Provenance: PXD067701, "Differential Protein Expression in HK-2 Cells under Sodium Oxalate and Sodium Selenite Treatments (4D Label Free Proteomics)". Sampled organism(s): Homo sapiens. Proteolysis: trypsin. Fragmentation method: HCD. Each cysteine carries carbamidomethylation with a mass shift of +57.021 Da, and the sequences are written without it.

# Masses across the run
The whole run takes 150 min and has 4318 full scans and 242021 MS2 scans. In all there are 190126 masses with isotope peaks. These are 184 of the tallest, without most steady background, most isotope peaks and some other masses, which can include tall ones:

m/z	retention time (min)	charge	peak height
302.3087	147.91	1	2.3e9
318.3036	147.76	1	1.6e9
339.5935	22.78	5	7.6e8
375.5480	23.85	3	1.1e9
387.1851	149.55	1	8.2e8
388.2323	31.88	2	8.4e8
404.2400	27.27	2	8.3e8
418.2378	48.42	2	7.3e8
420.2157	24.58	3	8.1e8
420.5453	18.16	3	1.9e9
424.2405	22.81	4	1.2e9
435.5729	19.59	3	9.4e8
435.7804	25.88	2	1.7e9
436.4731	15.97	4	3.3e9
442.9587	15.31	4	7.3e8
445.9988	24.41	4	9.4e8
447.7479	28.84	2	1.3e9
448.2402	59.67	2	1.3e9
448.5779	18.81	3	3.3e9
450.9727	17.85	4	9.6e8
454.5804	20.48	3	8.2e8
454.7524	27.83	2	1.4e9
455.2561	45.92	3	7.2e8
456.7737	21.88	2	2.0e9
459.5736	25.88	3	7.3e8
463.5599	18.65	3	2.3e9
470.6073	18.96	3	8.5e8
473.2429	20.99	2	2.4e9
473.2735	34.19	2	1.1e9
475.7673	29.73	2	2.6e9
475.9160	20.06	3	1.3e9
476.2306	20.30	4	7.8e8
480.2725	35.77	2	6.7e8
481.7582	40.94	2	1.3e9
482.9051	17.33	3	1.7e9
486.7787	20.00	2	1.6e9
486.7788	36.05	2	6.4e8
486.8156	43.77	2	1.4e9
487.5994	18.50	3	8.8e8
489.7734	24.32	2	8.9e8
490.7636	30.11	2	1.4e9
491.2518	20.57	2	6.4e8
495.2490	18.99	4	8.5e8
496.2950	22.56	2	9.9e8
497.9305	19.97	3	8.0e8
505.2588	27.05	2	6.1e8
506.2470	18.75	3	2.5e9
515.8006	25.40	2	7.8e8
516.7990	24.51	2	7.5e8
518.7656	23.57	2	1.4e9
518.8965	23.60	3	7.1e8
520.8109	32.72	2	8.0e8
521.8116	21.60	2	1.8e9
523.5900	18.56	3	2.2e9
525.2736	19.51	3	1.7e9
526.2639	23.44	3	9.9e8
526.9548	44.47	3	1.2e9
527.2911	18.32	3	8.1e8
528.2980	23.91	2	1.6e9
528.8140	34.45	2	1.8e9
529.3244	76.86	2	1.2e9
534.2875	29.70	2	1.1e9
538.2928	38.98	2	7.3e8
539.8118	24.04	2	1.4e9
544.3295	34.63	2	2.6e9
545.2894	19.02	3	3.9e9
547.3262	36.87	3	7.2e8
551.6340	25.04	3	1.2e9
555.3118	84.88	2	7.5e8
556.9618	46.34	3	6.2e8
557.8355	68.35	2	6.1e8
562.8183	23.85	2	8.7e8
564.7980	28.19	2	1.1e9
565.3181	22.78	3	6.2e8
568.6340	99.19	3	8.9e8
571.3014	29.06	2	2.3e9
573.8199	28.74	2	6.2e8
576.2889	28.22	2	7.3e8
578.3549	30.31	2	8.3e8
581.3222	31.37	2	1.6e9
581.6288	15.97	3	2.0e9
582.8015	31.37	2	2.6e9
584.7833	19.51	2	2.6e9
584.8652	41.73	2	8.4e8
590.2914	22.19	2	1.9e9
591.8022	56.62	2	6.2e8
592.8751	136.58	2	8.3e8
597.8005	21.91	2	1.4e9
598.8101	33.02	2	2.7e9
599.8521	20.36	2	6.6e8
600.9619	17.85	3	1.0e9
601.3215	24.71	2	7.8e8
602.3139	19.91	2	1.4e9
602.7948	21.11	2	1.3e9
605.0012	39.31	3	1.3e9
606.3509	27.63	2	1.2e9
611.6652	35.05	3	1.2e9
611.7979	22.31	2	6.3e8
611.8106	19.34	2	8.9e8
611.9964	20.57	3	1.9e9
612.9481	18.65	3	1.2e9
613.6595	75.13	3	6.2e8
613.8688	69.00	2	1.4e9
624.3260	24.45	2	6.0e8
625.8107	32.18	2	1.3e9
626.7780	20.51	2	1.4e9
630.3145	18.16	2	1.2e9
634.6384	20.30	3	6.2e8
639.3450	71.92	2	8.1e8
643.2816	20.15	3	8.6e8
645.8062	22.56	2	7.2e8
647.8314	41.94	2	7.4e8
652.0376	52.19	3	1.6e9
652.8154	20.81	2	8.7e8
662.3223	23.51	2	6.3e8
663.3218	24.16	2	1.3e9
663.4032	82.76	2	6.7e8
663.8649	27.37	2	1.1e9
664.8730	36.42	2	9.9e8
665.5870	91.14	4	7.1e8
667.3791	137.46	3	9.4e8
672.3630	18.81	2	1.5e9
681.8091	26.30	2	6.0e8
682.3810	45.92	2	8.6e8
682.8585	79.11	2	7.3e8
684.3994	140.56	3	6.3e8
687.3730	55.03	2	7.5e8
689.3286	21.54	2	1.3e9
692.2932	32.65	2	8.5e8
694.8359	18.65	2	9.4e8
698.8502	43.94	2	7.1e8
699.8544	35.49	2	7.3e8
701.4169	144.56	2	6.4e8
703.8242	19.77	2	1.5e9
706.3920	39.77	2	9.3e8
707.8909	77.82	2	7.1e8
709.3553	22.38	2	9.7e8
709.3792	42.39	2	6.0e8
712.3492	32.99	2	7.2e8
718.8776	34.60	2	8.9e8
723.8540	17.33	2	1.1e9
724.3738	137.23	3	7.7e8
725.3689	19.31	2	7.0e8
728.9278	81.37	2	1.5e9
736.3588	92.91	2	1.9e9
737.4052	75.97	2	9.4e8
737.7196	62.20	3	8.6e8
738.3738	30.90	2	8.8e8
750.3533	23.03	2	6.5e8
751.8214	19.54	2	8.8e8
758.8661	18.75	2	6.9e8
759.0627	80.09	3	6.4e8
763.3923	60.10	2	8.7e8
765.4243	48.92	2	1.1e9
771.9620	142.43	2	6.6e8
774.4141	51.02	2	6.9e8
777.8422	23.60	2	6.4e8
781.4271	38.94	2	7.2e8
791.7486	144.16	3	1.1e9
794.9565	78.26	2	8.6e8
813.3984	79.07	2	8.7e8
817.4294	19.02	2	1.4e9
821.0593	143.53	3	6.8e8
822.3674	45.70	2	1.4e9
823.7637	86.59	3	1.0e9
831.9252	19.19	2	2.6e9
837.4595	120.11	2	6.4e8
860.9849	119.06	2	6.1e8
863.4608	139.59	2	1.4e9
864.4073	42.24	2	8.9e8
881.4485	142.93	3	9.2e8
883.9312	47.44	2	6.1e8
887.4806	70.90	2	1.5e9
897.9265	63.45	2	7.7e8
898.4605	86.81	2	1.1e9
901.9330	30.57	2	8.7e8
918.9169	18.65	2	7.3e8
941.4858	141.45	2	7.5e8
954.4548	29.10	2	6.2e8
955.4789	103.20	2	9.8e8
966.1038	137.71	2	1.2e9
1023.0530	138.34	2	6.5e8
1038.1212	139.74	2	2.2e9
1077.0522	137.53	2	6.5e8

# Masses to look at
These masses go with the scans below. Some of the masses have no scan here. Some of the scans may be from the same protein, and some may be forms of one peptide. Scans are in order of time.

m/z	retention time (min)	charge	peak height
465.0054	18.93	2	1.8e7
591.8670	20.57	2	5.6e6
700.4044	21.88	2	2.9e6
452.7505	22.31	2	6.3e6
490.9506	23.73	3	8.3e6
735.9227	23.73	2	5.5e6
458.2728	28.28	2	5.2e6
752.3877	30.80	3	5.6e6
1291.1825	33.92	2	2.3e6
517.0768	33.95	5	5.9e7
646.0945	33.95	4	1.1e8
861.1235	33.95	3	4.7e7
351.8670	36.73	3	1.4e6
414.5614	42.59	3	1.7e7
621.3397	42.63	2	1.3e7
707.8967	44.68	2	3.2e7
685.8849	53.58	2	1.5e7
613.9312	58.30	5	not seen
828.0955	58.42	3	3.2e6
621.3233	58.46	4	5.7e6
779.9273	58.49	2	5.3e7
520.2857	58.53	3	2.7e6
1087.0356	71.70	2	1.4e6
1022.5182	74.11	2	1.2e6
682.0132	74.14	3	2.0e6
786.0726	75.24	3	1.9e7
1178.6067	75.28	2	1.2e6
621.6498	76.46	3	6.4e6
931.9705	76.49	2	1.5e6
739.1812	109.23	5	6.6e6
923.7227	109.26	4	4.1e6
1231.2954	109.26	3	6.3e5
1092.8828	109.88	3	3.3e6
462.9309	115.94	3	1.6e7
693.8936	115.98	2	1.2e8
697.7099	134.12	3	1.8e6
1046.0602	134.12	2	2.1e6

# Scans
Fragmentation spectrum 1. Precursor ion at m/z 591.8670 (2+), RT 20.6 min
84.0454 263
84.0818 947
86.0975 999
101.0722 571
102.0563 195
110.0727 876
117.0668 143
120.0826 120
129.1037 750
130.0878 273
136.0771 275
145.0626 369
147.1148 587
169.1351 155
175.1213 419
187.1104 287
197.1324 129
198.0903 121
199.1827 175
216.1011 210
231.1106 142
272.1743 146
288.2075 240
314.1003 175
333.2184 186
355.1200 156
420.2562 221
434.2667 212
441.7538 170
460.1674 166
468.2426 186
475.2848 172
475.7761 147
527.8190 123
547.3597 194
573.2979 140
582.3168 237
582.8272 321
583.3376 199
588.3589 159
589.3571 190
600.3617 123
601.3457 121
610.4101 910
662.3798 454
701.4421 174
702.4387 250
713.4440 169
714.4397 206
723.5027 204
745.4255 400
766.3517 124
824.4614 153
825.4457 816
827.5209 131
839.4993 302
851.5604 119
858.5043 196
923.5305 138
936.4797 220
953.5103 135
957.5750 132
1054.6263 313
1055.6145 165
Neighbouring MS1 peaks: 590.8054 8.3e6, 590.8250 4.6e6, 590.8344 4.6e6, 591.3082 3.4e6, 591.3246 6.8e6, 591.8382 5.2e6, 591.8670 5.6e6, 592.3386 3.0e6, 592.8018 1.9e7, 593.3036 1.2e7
Putative peptide: KPVLEEQVIK, probability 0.95
Labelled peaks: [(84.0454, "Imm-E-H2O"), (84.0818, "Imm-K-NH3"), (86.0975, "Imm-L/I"), (101.0722, "Imm-Q"), (102.0563, "Imm-E"), (129.1037, "y(1)-H2O"), (130.0878, "y(1)-NH3"), (147.1148, "y(1)"), (527.8190, "y(9)^2+"), (745.4255, "y(6)"), (824.4614, "b(7)"), (858.5043, "y(7)"), (923.5305, "b(8)"), (957.5750, "y(8)"), (1054.6263, "y(9)")]

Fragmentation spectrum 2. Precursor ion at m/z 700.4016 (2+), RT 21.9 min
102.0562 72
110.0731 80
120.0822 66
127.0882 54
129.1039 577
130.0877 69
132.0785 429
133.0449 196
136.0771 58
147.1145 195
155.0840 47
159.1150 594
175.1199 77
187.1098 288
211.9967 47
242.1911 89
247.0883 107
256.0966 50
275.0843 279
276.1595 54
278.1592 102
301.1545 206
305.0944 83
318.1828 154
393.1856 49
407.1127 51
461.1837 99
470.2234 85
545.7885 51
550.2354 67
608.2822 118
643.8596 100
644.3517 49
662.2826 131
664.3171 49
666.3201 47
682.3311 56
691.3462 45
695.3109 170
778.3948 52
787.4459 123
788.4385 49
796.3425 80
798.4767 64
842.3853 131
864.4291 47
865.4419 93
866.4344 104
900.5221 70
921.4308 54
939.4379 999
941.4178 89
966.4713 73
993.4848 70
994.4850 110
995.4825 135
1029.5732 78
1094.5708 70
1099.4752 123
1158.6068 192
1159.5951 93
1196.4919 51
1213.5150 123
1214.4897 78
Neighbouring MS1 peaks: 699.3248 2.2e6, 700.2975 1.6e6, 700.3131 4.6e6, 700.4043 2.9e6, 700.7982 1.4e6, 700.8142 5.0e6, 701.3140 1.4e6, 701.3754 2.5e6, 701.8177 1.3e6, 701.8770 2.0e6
Putative peptide: LKEEIGNVQLEK, probability 0.90
Labelled peaks: [(102.0562, "Imm-E"), (129.1039, "y(1)-H2O"), (130.0877, "y(1)-NH3"), (147.1145, "y(1)"), (242.1911, "b(2)"), (276.1595, "y(2)"), (643.8596, "y(11)^2+"), (787.4459, "y(7)"), (900.5221, "y(8)"), (1029.5732, "y(9)"), (1158.6068, "y(10)")]

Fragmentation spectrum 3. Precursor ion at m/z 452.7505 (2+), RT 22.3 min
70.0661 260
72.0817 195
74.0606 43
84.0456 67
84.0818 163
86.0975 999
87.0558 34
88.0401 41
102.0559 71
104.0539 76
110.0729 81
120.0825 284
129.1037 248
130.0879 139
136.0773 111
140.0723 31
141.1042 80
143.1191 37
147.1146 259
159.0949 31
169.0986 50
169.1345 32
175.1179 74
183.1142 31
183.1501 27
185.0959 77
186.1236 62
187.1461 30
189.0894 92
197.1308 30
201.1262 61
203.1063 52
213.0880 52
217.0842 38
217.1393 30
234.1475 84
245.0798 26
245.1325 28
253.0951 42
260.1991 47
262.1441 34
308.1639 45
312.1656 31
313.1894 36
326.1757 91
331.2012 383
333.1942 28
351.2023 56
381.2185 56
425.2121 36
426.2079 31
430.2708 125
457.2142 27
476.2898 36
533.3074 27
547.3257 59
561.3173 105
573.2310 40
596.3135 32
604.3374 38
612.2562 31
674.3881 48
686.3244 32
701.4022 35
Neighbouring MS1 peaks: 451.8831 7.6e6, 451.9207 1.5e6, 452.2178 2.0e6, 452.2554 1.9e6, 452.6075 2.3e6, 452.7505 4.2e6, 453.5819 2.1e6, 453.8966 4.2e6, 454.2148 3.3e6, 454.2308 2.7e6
Putative peptide: ETLMVPSK, probability 0.99
Labelled peaks: [(70.0661, "Imm-P"), (72.0817, "Imm-V"), (74.0606, "Imm-T"), (84.0456, "Imm-E-H2O"), (84.0818, "Imm-K-NH3"), (86.0975, "Imm-L/I"), (102.0559, "a(1)"), (104.0539, "Imm-M"), (129.1037, "y(1)-H2O"), (130.0879, "y(1)-NH3"), (147.1146, "y(1)"), (169.1345, "internal VP-CO"), (185.0959, "internal PS"), (197.1308, "internal VP"), (203.1063, "a(2)"), (213.0880, "b(2)-H2O"), (217.1393, "internal LM-CO"), (234.1475, "y(2)"), (245.1325, "internal LM"), (313.1894, "y(3)-H2O"), (326.1757, "b(3)-H2O"), (331.2012, "y(3)"), (430.2708, "y(4)"), (457.2142, "b(4)-H2O"), (561.3173, "y(5)")]

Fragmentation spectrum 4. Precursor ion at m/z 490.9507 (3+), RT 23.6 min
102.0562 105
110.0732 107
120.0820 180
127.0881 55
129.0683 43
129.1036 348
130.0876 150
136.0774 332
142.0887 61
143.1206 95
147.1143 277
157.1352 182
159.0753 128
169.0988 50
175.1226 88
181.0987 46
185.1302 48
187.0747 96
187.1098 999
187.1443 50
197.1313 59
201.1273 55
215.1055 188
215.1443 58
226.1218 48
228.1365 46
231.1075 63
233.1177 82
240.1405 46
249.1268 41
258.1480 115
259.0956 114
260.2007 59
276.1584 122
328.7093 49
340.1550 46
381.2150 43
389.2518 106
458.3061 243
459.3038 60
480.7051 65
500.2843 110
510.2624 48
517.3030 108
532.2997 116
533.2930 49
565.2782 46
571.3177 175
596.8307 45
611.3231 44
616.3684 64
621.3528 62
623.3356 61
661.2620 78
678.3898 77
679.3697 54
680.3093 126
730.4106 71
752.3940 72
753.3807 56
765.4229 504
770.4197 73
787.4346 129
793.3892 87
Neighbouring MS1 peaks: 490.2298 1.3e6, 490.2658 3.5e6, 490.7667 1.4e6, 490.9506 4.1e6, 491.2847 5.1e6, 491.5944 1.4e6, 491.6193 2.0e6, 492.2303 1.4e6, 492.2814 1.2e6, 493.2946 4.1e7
Against scan 2, the neutral mass is about 71.04 Da heavier. Recurring here: scan 2's y(1), y(2) and y(7).
Putative peptide: ALKEEIGNVQLEK, probability 0.99
Labelled peaks: [(102.0562, "Imm-E"), (129.1036, "y(1)-H2O"), (130.0876, "y(1)-NH3"), (147.1143, "y(1)"), (157.1352, "a(2)"), (185.1302, "b(2)"), (258.1480, "y(2)-H2O"), (276.1584, "y(2)"), (500.2843, "y(4)-NH3"), (517.3030, "y(4)"), (533.2930, "b(10)-NH3^2+"), (571.3177, "b(5)"), (616.3684, "y(5)"), (730.4106, "y(6)"), (770.4197, "y(7)-NH3"), (787.4346, "y(7)")]

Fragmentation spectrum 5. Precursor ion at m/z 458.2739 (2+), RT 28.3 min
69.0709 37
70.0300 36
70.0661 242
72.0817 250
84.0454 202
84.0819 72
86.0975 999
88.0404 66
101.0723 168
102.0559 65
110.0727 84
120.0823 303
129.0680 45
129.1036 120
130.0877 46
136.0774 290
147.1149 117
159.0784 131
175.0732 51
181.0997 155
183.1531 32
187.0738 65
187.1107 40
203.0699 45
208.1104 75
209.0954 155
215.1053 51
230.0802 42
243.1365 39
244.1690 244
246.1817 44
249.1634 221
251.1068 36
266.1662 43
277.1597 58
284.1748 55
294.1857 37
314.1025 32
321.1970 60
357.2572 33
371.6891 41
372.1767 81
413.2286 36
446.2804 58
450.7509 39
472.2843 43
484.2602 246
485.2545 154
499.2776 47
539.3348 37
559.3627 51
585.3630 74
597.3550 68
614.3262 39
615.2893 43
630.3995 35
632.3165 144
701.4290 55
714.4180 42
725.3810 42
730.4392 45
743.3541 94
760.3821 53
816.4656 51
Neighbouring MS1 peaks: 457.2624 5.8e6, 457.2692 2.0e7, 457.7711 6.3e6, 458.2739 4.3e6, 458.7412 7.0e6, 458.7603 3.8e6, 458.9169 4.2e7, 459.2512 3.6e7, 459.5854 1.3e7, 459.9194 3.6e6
Putative peptide: VDAALSALR, probability 0.85 / something unlisted, probability 0.15
Labelled peaks: [(72.0817, "Imm-V"), (86.0975, "Imm-L/I"), (88.0404, "Imm-D"), (187.1107, "a(2)"), (215.1053, "b(2)"), (446.2804, "y(4)"), (559.3627, "y(5)"), (630.3995, "y(6)"), (816.4656, "y(8)")]

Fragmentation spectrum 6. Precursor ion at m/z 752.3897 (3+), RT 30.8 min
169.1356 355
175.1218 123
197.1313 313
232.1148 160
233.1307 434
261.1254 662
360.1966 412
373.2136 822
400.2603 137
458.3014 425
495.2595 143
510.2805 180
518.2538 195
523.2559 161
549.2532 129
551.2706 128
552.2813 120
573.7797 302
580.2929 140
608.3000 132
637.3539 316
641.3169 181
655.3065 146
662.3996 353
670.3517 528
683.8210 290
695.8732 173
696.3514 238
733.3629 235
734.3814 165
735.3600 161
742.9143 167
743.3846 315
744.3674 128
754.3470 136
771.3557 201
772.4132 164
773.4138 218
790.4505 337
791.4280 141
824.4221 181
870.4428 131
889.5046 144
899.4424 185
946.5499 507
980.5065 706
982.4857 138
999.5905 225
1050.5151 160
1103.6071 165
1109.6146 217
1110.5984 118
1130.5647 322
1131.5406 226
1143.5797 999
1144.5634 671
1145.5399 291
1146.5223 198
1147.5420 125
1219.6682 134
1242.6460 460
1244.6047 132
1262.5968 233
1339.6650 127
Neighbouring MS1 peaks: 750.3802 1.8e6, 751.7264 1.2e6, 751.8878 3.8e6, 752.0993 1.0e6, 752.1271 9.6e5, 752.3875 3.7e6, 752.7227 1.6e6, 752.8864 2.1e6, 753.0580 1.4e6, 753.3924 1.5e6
Putative peptide: DADKHHSLGGQYGVQGFPTIK, probability 0.90
Labelled peaks: [(458.3014, "y(4)"), (549.2532, "b(5)-H2O"), (573.7797, "b(11)^2+"), (655.3065, "b(12)^2+"), (662.3996, "y(6)"), (683.8210, "b(13)^2+"), (733.3629, "b(14)^2+"), (773.4138, "y(7)-NH3"), (790.4505, "y(7)"), (889.5046, "y(8)"), (899.4424, "b(17)^2+"), (946.5499, "y(9)"), (1109.6146, "y(10)"), (1146.5223, "b(11)"), (1219.6682, "y(11)-H2O")]

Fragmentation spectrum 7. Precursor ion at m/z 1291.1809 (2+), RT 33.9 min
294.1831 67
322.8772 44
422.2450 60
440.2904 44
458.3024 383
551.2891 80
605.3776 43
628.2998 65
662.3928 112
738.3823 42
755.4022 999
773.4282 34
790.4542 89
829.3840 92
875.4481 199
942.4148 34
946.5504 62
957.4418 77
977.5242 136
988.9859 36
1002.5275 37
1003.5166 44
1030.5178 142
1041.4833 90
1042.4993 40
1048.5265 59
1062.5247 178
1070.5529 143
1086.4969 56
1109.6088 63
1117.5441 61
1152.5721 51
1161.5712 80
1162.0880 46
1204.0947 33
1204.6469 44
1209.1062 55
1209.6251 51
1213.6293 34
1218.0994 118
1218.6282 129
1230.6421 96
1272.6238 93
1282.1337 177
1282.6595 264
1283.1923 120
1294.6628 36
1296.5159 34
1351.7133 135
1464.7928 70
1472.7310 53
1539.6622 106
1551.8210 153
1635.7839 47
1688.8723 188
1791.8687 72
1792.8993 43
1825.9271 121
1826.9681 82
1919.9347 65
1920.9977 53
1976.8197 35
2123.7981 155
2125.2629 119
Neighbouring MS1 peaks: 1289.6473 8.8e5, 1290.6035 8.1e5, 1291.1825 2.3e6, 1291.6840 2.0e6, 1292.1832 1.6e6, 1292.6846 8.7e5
Compared with scan 6, this peptide measures about 326.20 Da heavier. Recurring here: that scan's y(4), y(6), y(7), y(9) and y(10). Shifted by that mass, divided by the ion's charge: that scan's b(11) to 1472.7310 (b(15) here), b(17)^2+ to 1062.5247 (b(21)^2+ here).
Putative peptide: VGAVDADKHHSLGGQYGVQGFPTIK, probability 0.99
Labelled peaks: [(440.2904, "y(4)-H2O"), (458.3024, "y(4)"), (605.3776, "y(5)"), (628.2998, "b(7)"), (662.3928, "y(6)"), (738.3823, "b(8)-H2O"), (773.4282, "y(7)-NH3"), (790.4542, "y(7)"), (875.4481, "b(9)-H2O"), (946.5504, "y(9)"), (977.5242, "y(18)^2+"), (988.9859, "b(20)^2+"), (1030.5178, "b(10)"), (1062.5247, "b(21)^2+"), (1070.5529, "y(20)^2+"), (1109.6088, "y(10)"), (1117.5441, "b(11)"), (1152.5721, "b(23)-H2O^2+"), (1161.5712, "b(23)^2+"), (1204.0947, "y(23)-H2O^2+"), (1209.1062, "b(24)-H2O^2+"), (1209.6251, "b(24)-NH3^2+"), (1218.0994, "b(24)^2+"), (1230.6421, "b(12)"), (1282.1337, "precursor-H2O^2+"), (1282.6595, "precursor-NH3^2+"), (1294.6628, "y(12)"), (1351.7133, "y(13)"), (1464.7928, "y(14)"), (1472.7310, "b(15)"), (1551.8210, "y(15)"), (1635.7839, "b(16)"), (1688.8723, "y(16)"), (1791.8687, "b(18)"), (1825.9271, "y(17)"), (1919.9347, "b(19)")]

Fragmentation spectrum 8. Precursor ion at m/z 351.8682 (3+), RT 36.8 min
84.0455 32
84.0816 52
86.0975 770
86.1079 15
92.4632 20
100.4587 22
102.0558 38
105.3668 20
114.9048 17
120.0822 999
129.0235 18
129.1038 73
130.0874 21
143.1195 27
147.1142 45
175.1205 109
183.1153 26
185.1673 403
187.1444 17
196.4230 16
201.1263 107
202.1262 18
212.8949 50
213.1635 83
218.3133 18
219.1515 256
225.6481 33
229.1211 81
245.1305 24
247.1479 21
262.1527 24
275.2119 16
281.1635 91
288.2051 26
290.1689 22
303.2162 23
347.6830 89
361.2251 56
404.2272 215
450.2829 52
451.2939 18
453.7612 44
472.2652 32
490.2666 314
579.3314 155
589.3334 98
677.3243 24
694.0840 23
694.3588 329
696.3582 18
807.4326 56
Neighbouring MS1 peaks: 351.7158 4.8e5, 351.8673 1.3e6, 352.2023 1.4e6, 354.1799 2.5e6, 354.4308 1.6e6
Putative peptide: FVLDEFKR, probability 0.99
Labelled peaks: [(84.0455, "Imm-E-H2O"), (84.0816, "Imm-K-NH3"), (86.0975, "Imm-L/I"), (102.0558, "Imm-E"), (120.0822, "Imm-F"), (175.1205, "y(1)"), (185.1673, "internal VL-CO"), (201.1263, "internal LD-CO"), (213.1635, "internal VL"), (219.1515, "a(2)"), (225.6481, "y(3)^2+"), (229.1211, "internal LD"), (247.1479, "b(2)"), (281.1635, "y(4)-H2O^2+"), (290.1689, "y(4)^2+"), (303.2162, "y(2)"), (347.6830, "y(5)^2+"), (404.2272, "y(6)^2+"), (450.2829, "y(3)"), (453.7612, "y(7)^2+"), (579.3314, "y(4)"), (677.3243, "y(5)-NH3"), (694.3588, "y(5)"), (807.4326, "y(6)")]

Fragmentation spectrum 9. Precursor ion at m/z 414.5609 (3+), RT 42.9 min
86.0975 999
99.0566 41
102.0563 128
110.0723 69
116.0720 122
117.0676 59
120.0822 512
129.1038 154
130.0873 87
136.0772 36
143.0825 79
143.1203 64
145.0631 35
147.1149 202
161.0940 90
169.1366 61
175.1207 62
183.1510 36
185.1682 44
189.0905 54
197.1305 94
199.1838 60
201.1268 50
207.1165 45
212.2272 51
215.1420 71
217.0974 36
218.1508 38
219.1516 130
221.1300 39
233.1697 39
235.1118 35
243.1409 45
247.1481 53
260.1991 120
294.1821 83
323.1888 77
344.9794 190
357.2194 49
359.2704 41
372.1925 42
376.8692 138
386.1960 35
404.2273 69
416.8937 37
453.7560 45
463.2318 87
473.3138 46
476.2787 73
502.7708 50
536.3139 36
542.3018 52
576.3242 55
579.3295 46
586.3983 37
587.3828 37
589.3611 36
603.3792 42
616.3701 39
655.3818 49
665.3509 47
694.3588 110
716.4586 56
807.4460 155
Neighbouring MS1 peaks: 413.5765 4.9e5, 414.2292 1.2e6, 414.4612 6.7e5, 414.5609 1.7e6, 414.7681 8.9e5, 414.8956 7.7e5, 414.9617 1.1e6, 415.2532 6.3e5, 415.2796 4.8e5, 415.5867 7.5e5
Relative to scan 8, this peptide measures about 188.08 Da heavier. The peaks in common include scan 8's y(1), y(4), y(5), y(6), y(6)^2+ and y(7)^2+.
Putative peptide: STFVLDEFKR, probability 0.99
Labelled peaks: [(86.0975, "Imm-L/I"), (102.0563, "Imm-E"), (120.0822, "Imm-F"), (161.0940, "a(2)"), (175.1207, "y(1)"), (189.0905, "b(2)"), (404.2273, "y(6)^2+"), (453.7560, "y(7)^2+"), (579.3295, "y(4)"), (694.3588, "y(5)"), (807.4460, "y(6)")]

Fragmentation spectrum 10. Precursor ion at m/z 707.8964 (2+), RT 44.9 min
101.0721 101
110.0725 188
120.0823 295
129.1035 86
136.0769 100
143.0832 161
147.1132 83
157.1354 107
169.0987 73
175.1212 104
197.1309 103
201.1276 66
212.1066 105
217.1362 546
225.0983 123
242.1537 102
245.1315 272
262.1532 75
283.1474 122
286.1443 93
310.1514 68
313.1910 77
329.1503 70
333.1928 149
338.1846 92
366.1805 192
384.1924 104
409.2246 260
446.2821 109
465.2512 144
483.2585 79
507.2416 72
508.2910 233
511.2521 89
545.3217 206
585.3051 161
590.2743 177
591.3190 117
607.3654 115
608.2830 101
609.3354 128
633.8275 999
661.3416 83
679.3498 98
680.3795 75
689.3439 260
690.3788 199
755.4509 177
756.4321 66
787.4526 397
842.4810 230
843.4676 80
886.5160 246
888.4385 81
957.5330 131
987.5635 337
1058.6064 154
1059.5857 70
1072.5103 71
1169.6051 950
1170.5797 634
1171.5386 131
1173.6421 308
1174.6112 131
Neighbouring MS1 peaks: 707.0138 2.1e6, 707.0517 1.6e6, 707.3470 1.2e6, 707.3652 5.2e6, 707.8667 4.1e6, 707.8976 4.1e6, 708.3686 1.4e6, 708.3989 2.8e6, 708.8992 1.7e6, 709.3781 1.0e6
Putative peptide: AAVDATVNQVLASR, probability 0.99
Labelled peaks: [(101.0721, "Imm-Q"), (143.0832, "b(2)"), (175.1212, "y(1)"), (242.1537, "b(3)"), (245.1315, "y(2)-NH3"), (262.1532, "y(2)"), (333.1928, "y(3)"), (446.2821, "y(4)"), (511.2521, "b(6)-H2O"), (787.4526, "y(7)"), (886.5160, "y(8)"), (987.5635, "y(9)"), (1058.6064, "y(10)"), (1173.6421, "y(11)")]

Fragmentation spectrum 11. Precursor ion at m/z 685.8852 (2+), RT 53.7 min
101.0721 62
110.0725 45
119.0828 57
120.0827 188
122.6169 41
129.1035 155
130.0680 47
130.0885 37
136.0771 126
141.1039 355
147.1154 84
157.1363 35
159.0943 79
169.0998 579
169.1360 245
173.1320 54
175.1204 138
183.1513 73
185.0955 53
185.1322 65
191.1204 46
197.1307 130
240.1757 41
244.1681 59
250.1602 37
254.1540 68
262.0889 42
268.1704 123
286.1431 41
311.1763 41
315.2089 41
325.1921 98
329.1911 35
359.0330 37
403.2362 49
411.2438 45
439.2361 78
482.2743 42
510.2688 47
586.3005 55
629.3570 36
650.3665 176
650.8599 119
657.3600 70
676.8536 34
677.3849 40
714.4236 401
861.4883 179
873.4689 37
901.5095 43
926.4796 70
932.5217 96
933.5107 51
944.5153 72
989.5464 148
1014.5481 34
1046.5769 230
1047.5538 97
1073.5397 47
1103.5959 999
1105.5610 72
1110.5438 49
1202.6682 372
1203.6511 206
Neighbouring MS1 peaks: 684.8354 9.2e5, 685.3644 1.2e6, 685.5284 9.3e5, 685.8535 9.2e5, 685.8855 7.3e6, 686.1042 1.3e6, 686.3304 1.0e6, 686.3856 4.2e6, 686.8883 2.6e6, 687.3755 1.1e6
Putative peptide: APVGGGAFPTIVER, probability 0.99
Labelled peaks: [(120.0827, "Imm-F"), (141.1039, "a(2)"), (169.0998, "b(2)"), (169.1360, "internal PV-CO"), (175.1204, "y(1)"), (197.1307, "internal PV"), (240.1757, "a(3)"), (250.1602, "b(3)-H2O"), (254.1540, "internal PVG"), (268.1704, "b(3)"), (311.1763, "internal PVGG"), (325.1921, "b(4)"), (403.2362, "y(3)"), (411.2438, "a(6)"), (439.2361, "b(6)"), (510.2688, "b(7)"), (650.3665, "y(13)^2+"), (714.4236, "y(6)"), (861.4883, "y(7)"), (932.5217, "y(8)"), (989.5464, "y(9)"), (1046.5769, "y(10)"), (1103.5959, "y(11)"), (1202.6682, "y(12)")]

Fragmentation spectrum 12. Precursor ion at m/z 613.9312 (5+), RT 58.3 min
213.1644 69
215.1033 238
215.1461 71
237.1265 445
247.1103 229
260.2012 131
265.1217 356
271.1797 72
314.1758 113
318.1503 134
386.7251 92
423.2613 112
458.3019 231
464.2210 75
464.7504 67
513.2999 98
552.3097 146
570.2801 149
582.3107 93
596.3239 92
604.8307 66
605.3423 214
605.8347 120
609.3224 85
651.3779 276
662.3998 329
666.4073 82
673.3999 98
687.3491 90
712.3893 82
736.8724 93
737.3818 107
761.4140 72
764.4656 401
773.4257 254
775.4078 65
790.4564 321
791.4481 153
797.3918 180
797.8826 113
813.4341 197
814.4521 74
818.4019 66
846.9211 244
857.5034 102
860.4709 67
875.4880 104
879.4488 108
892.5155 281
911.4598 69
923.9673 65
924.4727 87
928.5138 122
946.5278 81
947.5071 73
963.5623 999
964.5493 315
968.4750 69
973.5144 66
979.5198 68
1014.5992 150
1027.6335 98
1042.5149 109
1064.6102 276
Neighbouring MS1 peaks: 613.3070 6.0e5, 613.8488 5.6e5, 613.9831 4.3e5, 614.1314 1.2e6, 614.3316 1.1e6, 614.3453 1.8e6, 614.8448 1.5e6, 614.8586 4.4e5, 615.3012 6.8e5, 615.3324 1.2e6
Putative peptide: DVVK(carb)VGAVDADKHHSLGGQYGVQGFPTIK, probability 0.30 / DVVKVGAVDADK(carb)HHSLGGQYGVQGFPTIK, probability 0.05 / something unlisted, probability 0.65
Labelled peaks under the best match: [(215.1033, "b(2)"), (260.2012, "y(2)"), (314.1758, "b(3)"), (386.7251, "y(7)-H2O^2+"), (458.3019, "y(4)"), (609.3224, "y(17)^3+"), (662.3998, "y(6)"), (712.3893, "b(7)"), (773.4257, "y(7)-NH3"), (790.4564, "y(7)"), (928.5138, "y(9)-H2O"), (946.5278, "y(9)"), (979.5198, "b(10)-H2O")]

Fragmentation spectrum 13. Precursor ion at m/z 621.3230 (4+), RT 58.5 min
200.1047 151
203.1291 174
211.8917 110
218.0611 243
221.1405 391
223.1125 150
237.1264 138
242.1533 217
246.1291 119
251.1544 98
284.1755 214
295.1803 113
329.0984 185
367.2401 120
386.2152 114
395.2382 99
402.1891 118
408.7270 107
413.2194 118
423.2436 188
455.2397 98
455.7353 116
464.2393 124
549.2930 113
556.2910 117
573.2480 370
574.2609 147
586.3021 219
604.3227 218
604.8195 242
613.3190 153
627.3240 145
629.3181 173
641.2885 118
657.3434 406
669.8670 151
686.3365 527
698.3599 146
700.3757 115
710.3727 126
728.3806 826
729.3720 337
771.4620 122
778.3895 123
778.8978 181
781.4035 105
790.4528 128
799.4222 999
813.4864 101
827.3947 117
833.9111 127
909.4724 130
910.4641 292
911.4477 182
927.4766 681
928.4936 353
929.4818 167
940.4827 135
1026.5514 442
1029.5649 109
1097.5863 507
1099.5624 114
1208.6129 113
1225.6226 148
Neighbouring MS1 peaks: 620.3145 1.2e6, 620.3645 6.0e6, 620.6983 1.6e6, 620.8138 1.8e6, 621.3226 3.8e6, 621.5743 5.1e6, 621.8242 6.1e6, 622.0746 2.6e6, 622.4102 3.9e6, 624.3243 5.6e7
Putative peptide: TALHYAAAQGCLQAVQILCEHK, probability 0.99
Labelled peaks: [(200.1047, "internal AQ"), (218.0611, "internal GC"), (242.1533, "internal LQ"), (251.1544, "internal LH"), (284.1755, "y(2)"), (413.2194, "y(3)"), (423.2436, "b(4)"), (455.2397, "b(9)-H2O^2+"), (455.7353, "y(7)-NH3^2+"), (464.2393, "b(9)^2+"), (549.2930, "y(9)^2+"), (573.2480, "y(4)"), (586.3021, "b(5)"), (604.3227, "y(10)-H2O^2+"), (604.8195, "y(10)-NH3^2+"), (613.3190, "y(10)^2+"), (629.3181, "b(12)^2+"), (657.3434, "b(6)"), (669.8670, "y(11)^2+"), (686.3365, "y(5)"), (710.3727, "b(7)-H2O"), (728.3806, "b(7)"), (778.3895, "b(15)^2+"), (778.8978, "b(15)^2+ isotope"), (781.4035, "b(8)-H2O"), (799.4222, "b(8)"), (833.9111, "b(16)-NH3^2+"), (909.4724, "b(9)-H2O"), (910.4641, "b(9)-NH3"), (927.4766, "b(9)"), (940.4827, "y(17)-NH3^2+"), (1026.5514, "y(8)"), (1097.5863, "y(9)"), (1208.6129, "y(10)-NH3"), (1225.6226, "y(10)")]

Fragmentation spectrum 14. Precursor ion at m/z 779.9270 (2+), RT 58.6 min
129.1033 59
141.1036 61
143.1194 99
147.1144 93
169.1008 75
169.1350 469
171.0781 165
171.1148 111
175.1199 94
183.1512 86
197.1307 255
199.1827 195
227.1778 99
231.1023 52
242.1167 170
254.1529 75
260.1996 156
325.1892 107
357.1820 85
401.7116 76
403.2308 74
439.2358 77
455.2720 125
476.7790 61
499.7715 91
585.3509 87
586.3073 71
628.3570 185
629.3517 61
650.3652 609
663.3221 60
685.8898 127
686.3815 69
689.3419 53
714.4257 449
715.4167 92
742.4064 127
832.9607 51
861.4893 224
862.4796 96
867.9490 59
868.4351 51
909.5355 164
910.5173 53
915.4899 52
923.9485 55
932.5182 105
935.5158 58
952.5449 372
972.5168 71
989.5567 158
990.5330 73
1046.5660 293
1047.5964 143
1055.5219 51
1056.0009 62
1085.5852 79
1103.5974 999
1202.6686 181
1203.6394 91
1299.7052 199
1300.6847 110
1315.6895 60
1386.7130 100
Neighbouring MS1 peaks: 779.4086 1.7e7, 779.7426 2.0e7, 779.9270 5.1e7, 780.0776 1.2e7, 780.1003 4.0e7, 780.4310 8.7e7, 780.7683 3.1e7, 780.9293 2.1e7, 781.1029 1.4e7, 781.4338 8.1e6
Compared with scan 11, this peptide measures about 188.08 Da heavier. Shared peaks include scan 11's y(6), y(7), y(8), y(9), y(10), y(11), y(12) and y(13)^2+. Shifted by that mass: that scan's b(2) to 357.1820 (b(4) here).
Putative peptide: STAPVGGGAFPTIVER, probability 0.99
Labelled peaks: [(169.1350, "internal PV-CO"), (171.0781, "b(2)-H2O"), (175.1199, "y(1)"), (197.1307, "internal PV"), (242.1167, "b(3)-H2O"), (254.1529, "internal PVG"), (325.1892, "internal APVG"), (357.1820, "b(4)"), (403.2308, "y(3)"), (439.2358, "internal PVGGGA"), (650.3652, "y(13)^2+"), (685.8898, "y(14)^2+"), (714.4257, "y(6)"), (861.4893, "y(7)"), (915.4899, "y(8)-NH3"), (932.5182, "y(8)"), (972.5168, "y(9)-NH3"), (989.5567, "y(9)"), (1046.5660, "y(10)"), (1085.5852, "y(11)-H2O"), (1103.5974, "y(11)"), (1202.6686, "y(12)"), (1299.7052, "y(13)")]

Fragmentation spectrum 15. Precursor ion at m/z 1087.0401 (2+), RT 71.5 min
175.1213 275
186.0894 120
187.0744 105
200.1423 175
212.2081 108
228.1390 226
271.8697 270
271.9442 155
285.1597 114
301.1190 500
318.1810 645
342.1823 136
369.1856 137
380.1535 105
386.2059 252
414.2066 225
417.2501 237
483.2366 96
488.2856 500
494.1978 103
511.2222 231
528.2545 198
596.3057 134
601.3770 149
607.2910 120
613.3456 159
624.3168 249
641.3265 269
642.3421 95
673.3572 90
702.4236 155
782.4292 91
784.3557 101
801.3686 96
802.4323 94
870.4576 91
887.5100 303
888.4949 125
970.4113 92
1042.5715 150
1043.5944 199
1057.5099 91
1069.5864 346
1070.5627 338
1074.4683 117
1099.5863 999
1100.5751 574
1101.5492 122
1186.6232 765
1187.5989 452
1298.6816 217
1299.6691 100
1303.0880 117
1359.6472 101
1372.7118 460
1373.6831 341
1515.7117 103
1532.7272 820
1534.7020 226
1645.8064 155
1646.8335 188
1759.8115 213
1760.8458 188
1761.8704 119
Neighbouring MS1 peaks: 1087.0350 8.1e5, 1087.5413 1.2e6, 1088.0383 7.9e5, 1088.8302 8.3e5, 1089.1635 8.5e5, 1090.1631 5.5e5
Putative peptide: GENINICWSPDGQTIAVGNK, probability 0.99
Labelled peaks: [(186.0894, "internal GQ"), (187.0744, "b(2)"), (200.1423, "internal NI-CO"), (228.1390, "internal NI"), (301.1190, "b(3)"), (318.1810, "y(3)"), (342.1823, "internal NIN"), (386.2059, "a(4)"), (414.2066, "b(4)"), (417.2501, "y(4)"), (488.2856, "y(5)"), (511.2222, "b(5)-NH3"), (528.2545, "b(5)"), (601.3770, "y(6)"), (624.3168, "b(6)-NH3"), (641.3265, "b(6)"), (702.4236, "y(7)"), (801.3686, "b(7)"), (870.4576, "y(9)-NH3"), (887.5100, "y(9)"), (970.4113, "b(8)-NH3"), (1074.4683, "b(9)"), (1099.5863, "y(11)"), (1186.6232, "y(12)"), (1372.7118, "y(13)"), (1515.7117, "y(14)-NH3"), (1532.7272, "y(14)"), (1645.8064, "y(15)")]

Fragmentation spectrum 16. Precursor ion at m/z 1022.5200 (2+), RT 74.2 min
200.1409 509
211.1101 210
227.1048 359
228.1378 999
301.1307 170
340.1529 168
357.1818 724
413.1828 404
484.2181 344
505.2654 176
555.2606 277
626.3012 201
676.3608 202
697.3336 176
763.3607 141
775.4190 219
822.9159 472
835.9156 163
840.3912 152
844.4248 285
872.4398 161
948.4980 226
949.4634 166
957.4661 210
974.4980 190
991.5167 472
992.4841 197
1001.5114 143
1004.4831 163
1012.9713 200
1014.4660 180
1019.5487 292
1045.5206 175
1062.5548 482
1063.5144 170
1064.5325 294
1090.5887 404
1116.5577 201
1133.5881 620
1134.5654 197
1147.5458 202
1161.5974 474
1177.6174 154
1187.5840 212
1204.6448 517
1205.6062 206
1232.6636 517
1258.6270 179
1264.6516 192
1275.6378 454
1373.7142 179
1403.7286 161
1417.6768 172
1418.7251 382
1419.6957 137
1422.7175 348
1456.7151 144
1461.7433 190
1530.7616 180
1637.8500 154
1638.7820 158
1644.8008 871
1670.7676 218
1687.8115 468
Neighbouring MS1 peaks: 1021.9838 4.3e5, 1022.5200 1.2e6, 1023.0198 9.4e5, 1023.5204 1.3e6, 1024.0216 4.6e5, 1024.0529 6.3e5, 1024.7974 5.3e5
Putative peptide: NLEPEWAAAASEVK(carb)EQTK, probability 0.85 / NLEPEWAAAASEVKEQTK(carb), probability 0.05
Labelled peaks under the best match: [(200.1409, "a(2)"), (211.1101, "b(2)-NH3"), (227.1048, "internal EP"), (228.1378, "b(2)"), (340.1529, "b(3)-NH3"), (357.1818, "b(3)"), (413.1828, "internal PEW"), (505.2654, "y(4)"), (555.2606, "internal PEWAA"), (626.3012, "internal PEWAAA"), (676.3608, "y(5)"), (775.4190, "y(6)"), (835.9156, "y(15)-NH3^2+"), (840.3912, "b(7)"), (844.4248, "y(15)^2+"), (949.4634, "b(17)^2+"), (974.4980, "y(8)-NH3"), (991.5167, "y(8)"), (1045.5206, "y(9)-NH3"), (1062.5548, "y(9)"), (1116.5577, "y(10)-NH3"), (1133.5881, "y(10)"), (1187.5840, "y(11)-NH3"), (1204.6448, "y(11)"), (1258.6270, "y(12)-NH3"), (1275.6378, "y(12)"), (1461.7433, "y(13)"), (1687.8115, "y(15)")]

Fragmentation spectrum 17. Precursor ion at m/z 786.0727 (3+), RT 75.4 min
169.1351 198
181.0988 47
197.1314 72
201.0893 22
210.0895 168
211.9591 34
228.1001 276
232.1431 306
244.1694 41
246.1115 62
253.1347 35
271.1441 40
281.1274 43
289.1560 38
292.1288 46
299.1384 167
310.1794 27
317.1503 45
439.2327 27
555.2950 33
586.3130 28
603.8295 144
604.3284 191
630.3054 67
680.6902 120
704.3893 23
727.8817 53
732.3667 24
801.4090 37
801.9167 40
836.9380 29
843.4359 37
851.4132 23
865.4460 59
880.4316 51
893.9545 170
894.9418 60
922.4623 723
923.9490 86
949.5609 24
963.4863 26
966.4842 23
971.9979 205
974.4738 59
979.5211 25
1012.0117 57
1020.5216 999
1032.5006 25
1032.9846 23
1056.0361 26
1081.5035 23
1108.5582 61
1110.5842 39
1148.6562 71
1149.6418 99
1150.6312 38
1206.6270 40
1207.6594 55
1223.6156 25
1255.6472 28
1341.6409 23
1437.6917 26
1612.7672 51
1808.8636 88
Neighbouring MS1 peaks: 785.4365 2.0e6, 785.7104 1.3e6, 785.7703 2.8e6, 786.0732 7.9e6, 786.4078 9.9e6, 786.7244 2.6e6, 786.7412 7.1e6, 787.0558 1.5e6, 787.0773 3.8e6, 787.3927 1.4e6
Putative peptide: GSTAPVGGGAFPTIVEREPWDGR, probability 0.99
Labelled peaks: [(169.1351, "internal PV-CO"), (197.1314, "internal PV"), (228.1001, "b(3)-H2O"), (232.1431, "y(2)"), (246.1115, "b(3)"), (271.1441, "internal VGGG"), (289.1560, "a(4)"), (299.1384, "b(4)-H2O"), (317.1503, "b(4)"), (439.2327, "internal PVGGGA"), (630.3054, "y(5)"), (727.8817, "y(12)^2+"), (801.4090, "y(13)^2+"), (801.9167, "y(13)^2+ isotope"), (836.9380, "y(14)^2+"), (865.4460, "y(15)^2+"), (893.9545, "y(16)^2+"), (922.4623, "y(17)^2+"), (963.4863, "y(18)-NH3^2+"), (971.9979, "y(18)^2+"), (1012.0117, "y(19)-NH3^2+"), (1020.5216, "y(19)^2+"), (1056.0361, "y(20)^2+")]

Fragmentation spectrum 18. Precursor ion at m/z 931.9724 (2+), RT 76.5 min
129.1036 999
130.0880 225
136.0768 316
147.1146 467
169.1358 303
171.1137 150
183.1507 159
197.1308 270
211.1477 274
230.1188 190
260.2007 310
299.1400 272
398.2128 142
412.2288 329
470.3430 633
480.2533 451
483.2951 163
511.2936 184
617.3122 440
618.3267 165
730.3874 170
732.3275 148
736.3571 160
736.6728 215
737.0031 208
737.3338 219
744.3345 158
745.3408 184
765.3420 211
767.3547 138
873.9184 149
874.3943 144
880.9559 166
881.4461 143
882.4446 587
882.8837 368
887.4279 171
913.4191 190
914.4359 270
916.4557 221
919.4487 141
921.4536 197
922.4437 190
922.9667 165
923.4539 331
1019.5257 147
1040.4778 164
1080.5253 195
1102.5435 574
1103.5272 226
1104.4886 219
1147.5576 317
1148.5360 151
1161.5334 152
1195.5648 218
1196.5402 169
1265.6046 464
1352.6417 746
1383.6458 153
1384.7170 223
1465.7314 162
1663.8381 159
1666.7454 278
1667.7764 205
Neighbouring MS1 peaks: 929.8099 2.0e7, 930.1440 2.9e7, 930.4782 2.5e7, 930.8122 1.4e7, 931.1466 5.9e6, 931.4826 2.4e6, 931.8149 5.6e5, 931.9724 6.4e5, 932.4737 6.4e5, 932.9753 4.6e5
Putative peptide: VPSNLSYGEWLHGFEK, probability 0.99
Labelled peaks: [(129.1036, "y(1)-H2O"), (130.0880, "y(1)-NH3"), (136.0768, "Imm-Y"), (147.1146, "y(1)"), (169.1358, "a(2)"), (197.1308, "b(2)"), (299.1400, "internal PSN"), (398.2128, "b(4)"), (480.2533, "y(4)"), (483.2951, "a(5)"), (511.2936, "b(5)"), (617.3122, "y(5)"), (730.3874, "y(6)"), (873.9184, "y(15)-NH3^2+"), (882.4446, "y(15)^2+"), (922.9667, "precursor-H2O^2+"), (923.4539, "precursor-NH3^2+"), (1102.5435, "y(9)"), (1265.6046, "y(10)"), (1352.6417, "y(11)"), (1465.7314, "y(12)")]

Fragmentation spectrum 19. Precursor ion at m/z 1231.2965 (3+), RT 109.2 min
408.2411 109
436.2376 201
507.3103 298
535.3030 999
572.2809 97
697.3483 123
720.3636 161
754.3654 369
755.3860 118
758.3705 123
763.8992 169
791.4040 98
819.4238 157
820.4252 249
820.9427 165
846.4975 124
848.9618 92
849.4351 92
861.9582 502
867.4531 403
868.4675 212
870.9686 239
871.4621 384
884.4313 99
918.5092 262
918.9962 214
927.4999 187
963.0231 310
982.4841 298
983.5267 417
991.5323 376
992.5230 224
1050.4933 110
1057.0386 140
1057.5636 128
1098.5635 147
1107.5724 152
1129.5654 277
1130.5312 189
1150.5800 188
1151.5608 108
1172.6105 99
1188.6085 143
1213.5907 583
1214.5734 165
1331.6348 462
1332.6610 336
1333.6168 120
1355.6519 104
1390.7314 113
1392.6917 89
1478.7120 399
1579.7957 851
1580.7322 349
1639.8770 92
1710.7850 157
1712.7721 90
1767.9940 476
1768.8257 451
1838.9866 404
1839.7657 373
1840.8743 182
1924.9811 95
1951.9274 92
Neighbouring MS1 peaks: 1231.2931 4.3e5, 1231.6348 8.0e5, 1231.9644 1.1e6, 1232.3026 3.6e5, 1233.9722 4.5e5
Putative peptide: LGQHVPTLHPTSEELTIAGMTFTTFDLGGHEQAR, probability 0.90
Labelled peaks: [(408.2411, "a(4)"), (436.2376, "b(4)"), (507.3103, "a(5)"), (535.3030, "b(5)"), (697.3483, "y(6)"), (754.3654, "y(7)"), (755.3860, "b(14)-NH3^2+"), (763.8992, "b(14)^2+"), (820.4252, "b(15)^2+"), (846.4975, "b(8)"), (849.4351, "y(8)-H2O"), (861.9582, "b(16)-H2O^2+"), (867.4531, "y(8)"), (870.9686, "b(16)^2+"), (884.4313, "y(16)^2+"), (918.5092, "b(17)-H2O^2+"), (918.9962, "b(17)-NH3^2+"), (927.4999, "b(17)^2+"), (963.0231, "b(18)^2+"), (982.4841, "y(9)"), (983.5267, "b(9)"), (991.5323, "b(19)^2+"), (1057.0386, "b(20)^2+"), (1098.5635, "b(21)-H2O^2+"), (1107.5724, "b(21)^2+"), (1129.5654, "y(10)"), (1172.6105, "b(22)-NH3^2+"), (1213.5907, "y(11)-NH3"), (1331.6348, "y(12)"), (1478.7120, "y(13)"), (1639.8770, "b(15)"), (1710.7850, "y(15)"), (1924.9811, "b(18)"), (1951.9274, "y(18)")]

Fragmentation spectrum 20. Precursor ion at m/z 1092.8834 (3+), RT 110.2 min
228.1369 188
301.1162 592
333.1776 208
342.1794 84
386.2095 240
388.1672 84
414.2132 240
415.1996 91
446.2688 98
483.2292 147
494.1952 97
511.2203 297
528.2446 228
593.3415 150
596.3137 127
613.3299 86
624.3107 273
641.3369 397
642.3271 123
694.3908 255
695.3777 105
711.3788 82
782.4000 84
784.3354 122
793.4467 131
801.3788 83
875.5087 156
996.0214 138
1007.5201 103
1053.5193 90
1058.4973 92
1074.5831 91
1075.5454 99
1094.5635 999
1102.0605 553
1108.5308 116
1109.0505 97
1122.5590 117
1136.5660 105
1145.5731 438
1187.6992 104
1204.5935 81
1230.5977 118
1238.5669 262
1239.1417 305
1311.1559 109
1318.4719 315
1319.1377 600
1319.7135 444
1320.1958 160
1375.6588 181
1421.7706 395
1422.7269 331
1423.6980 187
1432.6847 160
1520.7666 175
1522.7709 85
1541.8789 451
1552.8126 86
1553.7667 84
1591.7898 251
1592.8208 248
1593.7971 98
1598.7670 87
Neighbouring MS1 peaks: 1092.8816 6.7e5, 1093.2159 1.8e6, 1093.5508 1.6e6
Relative to scan 15, this peptide measures about 1103.56 Da heavier. Shared peaks include that scan's b(3), b(5) and b(6).
Putative peptide: GENINICWSPDGQTIAVGNKDDVVTFIDAK, probability 0.90
Labelled peaks: [(228.1369, "internal AVG"), (301.1162, "b(3)"), (333.1776, "y(3)"), (342.1794, "internal NIN"), (388.1672, "internal NIC"), (446.2688, "y(4)"), (511.2203, "b(5)-NH3"), (528.2446, "b(5)"), (613.3299, "a(6)"), (624.3107, "b(6)-NH3"), (641.3369, "b(6)"), (694.3908, "y(6)"), (711.3788, "y(13)^2+"), (784.3354, "b(7)-NH3"), (793.4467, "y(7)"), (996.0214, "y(19)^2+"), (1053.5193, "y(20)^2+"), (1102.0605, "y(21)^2+"), (1122.5590, "y(10)"), (1136.5660, "y(22)-H2O^2+"), (1145.5731, "y(22)^2+"), (1423.6980, "y(26)-NH3^2+"), (1520.7666, "y(14)")]

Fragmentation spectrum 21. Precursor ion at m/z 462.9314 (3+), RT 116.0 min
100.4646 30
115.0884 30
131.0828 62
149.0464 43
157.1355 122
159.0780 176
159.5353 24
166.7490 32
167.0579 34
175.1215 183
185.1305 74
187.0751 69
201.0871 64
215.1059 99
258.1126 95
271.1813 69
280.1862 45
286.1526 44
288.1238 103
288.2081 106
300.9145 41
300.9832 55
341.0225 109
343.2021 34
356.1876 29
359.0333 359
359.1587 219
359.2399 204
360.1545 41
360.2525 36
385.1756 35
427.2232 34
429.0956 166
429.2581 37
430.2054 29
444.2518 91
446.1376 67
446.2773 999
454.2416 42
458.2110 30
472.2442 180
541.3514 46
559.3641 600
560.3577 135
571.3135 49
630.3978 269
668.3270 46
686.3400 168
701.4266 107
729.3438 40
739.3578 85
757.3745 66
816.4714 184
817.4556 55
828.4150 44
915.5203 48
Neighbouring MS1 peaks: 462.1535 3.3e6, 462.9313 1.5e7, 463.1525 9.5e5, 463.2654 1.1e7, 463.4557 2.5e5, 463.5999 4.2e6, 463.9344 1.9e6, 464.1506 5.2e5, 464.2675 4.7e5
Against scan 5, this peptide measures about 471.24 Da heavier. Recurring here: that scan's y(4), y(5), y(6) and y(8). Shifted by that mass: scan 5's b(2) to 686.3400 (b(7) here).
Putative peptide: TGEAIVDAALSALR, probability 0.99
Labelled peaks: [(131.0828, "a(2)"), (157.1355, "internal AI-CO"), (159.0780, "b(2)"), (175.1215, "y(1)"), (185.1305, "internal AI"), (201.0871, "internal EA"), (215.1059, "internal VD"), (258.1126, "internal GEA"), (271.1813, "y(2)-NH3"), (280.1862, "y(5)^2+"), (288.1238, "b(3)"), (288.2081, "y(2)"), (343.2021, "internal AALS"), (359.1587, "b(4)"), (359.2399, "y(3)"), (444.2518, "a(5)"), (446.2773, "y(4)"), (454.2416, "b(5)-H2O"), (472.2442, "b(5)"), (541.3514, "y(5)-H2O"), (559.3641, "y(5)"), (571.3135, "b(6)"), (630.3978, "y(6)"), (668.3270, "b(7)-H2O"), (686.3400, "b(7)"), (701.4266, "y(7)"), (739.3578, "b(8)-H2O"), (757.3745, "b(8)"), (816.4714, "y(8)"), (828.4150, "b(9)"), (915.5203, "y(9)")]

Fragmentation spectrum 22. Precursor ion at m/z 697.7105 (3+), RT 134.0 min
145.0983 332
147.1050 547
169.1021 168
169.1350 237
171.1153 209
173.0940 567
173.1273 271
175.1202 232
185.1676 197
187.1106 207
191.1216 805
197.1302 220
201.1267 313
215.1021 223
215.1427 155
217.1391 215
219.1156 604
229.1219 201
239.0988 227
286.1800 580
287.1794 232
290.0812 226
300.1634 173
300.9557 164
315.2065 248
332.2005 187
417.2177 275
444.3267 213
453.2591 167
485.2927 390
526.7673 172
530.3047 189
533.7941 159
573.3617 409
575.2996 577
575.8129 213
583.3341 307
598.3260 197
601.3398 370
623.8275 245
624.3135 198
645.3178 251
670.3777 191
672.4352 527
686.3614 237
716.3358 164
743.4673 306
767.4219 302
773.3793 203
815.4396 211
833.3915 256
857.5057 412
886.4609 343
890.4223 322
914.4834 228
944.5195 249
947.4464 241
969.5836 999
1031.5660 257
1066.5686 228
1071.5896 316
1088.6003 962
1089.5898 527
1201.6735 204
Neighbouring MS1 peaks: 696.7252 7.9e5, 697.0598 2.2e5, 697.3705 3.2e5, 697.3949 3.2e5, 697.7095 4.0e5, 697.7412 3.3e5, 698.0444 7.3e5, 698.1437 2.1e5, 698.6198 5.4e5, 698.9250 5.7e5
Putative peptide: TALMLACEIGSSNAVEALIK, probability 0.99
Labelled peaks: [(145.0983, "a(2)"), (173.0940, "b(2)"), (286.1800, "b(3)"), (287.1794, "y(5)^2+"), (417.2177, "b(4)"), (444.3267, "y(4)"), (530.3047, "b(5)"), (573.3617, "y(5)"), (583.3341, "b(6)-H2O"), (601.3398, "b(6)"), (672.4352, "y(6)"), (743.4673, "y(7)"), (857.5057, "y(8)"), (890.4223, "b(8)"), (1031.5660, "y(10)"), (1088.6003, "y(11)"), (1201.6735, "y(12)")]

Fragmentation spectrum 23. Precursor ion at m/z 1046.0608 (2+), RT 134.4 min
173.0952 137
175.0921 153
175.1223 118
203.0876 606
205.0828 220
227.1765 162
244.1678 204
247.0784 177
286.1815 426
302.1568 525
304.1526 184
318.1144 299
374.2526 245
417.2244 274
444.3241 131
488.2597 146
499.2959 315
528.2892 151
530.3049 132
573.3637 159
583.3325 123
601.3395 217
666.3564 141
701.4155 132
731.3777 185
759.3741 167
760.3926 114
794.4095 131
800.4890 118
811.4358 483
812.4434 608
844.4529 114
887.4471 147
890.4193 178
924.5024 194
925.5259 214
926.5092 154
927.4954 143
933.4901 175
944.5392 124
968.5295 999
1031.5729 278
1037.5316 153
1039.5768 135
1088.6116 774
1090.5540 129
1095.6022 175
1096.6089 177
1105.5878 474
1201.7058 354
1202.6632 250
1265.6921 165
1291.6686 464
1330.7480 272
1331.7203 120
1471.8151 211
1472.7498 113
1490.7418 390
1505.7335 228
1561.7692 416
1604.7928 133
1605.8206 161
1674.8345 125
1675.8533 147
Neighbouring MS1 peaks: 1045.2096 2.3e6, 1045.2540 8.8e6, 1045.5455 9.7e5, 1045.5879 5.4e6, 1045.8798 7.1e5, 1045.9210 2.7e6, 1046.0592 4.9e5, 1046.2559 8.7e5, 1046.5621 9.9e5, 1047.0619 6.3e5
Same neutral mass as scan 22, in a different charge state and at about the same time. Shared peaks include scan 22's b(4), b(5), b(6), b(8), y(4), y(5), y(10) and y(11).
Putative peptide: TALMLACEIGSSNAVEALIK, probability 0.99
Labelled peaks: [(173.0952, "b(2)"), (286.1815, "b(3)"), (417.2244, "b(4)"), (444.3241, "y(4)"), (530.3049, "b(5)"), (573.3637, "y(5)"), (583.3325, "b(6)-H2O"), (601.3395, "b(6)"), (890.4193, "b(8)"), (944.5392, "y(9)"), (1031.5729, "y(10)"), (1037.5316, "precursor-NH3^2+"), (1088.6116, "y(11)"), (1201.7058, "y(12)"), (1330.7480, "y(13)"), (1472.7498, "y(14)-H2O"), (1490.7418, "y(14)"), (1561.7692, "y(15)")]
Another precursor seems to contribute: LIFIVDVWHPELTPQQR/2 at m/z 1046.09, with y(1) 175.1223, b(2) 227.1765, y(4) 528.2892, y(8) 968.5295, y(9) 1105.5878, y(10) 1291.6686

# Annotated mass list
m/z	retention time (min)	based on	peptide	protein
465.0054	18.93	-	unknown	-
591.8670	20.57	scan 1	KPVLEEQVIK	KTN1
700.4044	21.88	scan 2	LKEEIGNVQLEK	KTN1
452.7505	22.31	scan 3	ETLMVPSK	KTN1
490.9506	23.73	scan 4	ALKEEIGNVQLEK	KTN1
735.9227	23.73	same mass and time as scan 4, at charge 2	ALKEEIGNVQLEK	KTN1
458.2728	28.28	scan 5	VDAALSALR	PDIA6
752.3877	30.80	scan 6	DADKHHSLGGQYGVQGFPTIK	PDIA6
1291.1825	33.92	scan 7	VGAVDADKHHSLGGQYGVQGFPTIK	PDIA6
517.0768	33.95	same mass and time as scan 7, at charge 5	VGAVDADKHHSLGGQYGVQGFPTIK	PDIA6
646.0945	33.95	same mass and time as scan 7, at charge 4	VGAVDADKHHSLGGQYGVQGFPTIK	PDIA6
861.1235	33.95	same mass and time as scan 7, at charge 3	VGAVDADKHHSLGGQYGVQGFPTIK	PDIA6
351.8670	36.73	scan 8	FVLDEFKR	EEF1G
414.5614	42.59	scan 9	STFVLDEFKR	EEF1G
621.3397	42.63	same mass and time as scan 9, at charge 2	STFVLDEFKR	EEF1G
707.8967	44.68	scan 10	AAVDATVNQVLASR	PDIA6
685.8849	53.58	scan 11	APVGGGAFPTIVER	PDIA6
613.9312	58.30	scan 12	DVVK(carb)VGAVDADKHHSLGGQYGVQGFPTIK (only a guess)	PDIA6, if the peptide is right
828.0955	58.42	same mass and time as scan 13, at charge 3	TALHYAAAQGCLQAVQILCEHK	RAI14
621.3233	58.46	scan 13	TALHYAAAQGCLQAVQILCEHK	RAI14
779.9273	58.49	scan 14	STAPVGGGAFPTIVER	PDIA6
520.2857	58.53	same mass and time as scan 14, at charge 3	STAPVGGGAFPTIVER	PDIA6
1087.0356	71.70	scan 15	GENINICWSPDGQTIAVGNK	THOC3
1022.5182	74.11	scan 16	NLEPEWAAAASEVK(carb)EQTK (site uncertain)	PDIA6
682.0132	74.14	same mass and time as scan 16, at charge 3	NLEPEWAAAASEVK(carb)EQTK (site uncertain)	PDIA6
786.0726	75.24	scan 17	GSTAPVGGGAFPTIVEREPWDGR	PDIA6
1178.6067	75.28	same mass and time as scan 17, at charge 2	GSTAPVGGGAFPTIVEREPWDGR	PDIA6
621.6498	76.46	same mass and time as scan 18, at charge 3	VPSNLSYGEWLHGFEK	KTN1
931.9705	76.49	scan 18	VPSNLSYGEWLHGFEK	KTN1
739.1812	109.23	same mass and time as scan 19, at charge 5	LGQHVPTLHPTSEELTIAGMTFTTFDLGGHEQAR	SAR1A
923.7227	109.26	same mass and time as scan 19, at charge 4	LGQHVPTLHPTSEELTIAGMTFTTFDLGGHEQAR	SAR1A
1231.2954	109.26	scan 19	LGQHVPTLHPTSEELTIAGMTFTTFDLGGHEQAR	SAR1A
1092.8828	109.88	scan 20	GENINICWSPDGQTIAVGNKDDVVTFIDAK	THOC3
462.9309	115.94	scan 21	TGEAIVDAALSALR	PDIA6
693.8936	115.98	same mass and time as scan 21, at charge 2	TGEAIVDAALSALR	PDIA6
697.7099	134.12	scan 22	TALMLACEIGSSNAVEALIK	RAI14
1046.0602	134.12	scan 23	TALMLACEIGSSNAVEALIK	RAI14

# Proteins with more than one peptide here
- Scans 1, 2, 3, 4 and 18: 5 peptides of Kinectin (KTN1, Q86UP2). These scans cover residues 122-131, 182-189, 840-852 and 1085-1100 of its 1357 residues.
- Scans 5, 6, 7, 10, 11, 14, 16, 17 and 21: 9 peptides of Protein disulfide-isomerase A6 (PDIA6, Q15084). These scans cover residues 78-102, 119-132, 195-212, 218-231 and 393-415 of its 440 residues. Scan 12 may belong here too.
- Scans 8 and 9: 2 peptides of Elongation factor 1-gamma (EEF1G, P26641). These scans cover residues 286-295 of its 437 residues.
- Scans 13, 22 and 23: 2 peptides of Ankycorbin (RAI14, Q9P0K7). These scans cover residues 121-142 and 187-206 of its 980 residues.
- Scans 15 and 20: 2 peptides of THO complex subunit 3 (THOC3, Q96J01). These scans cover residues 142-171 of its 351 residues.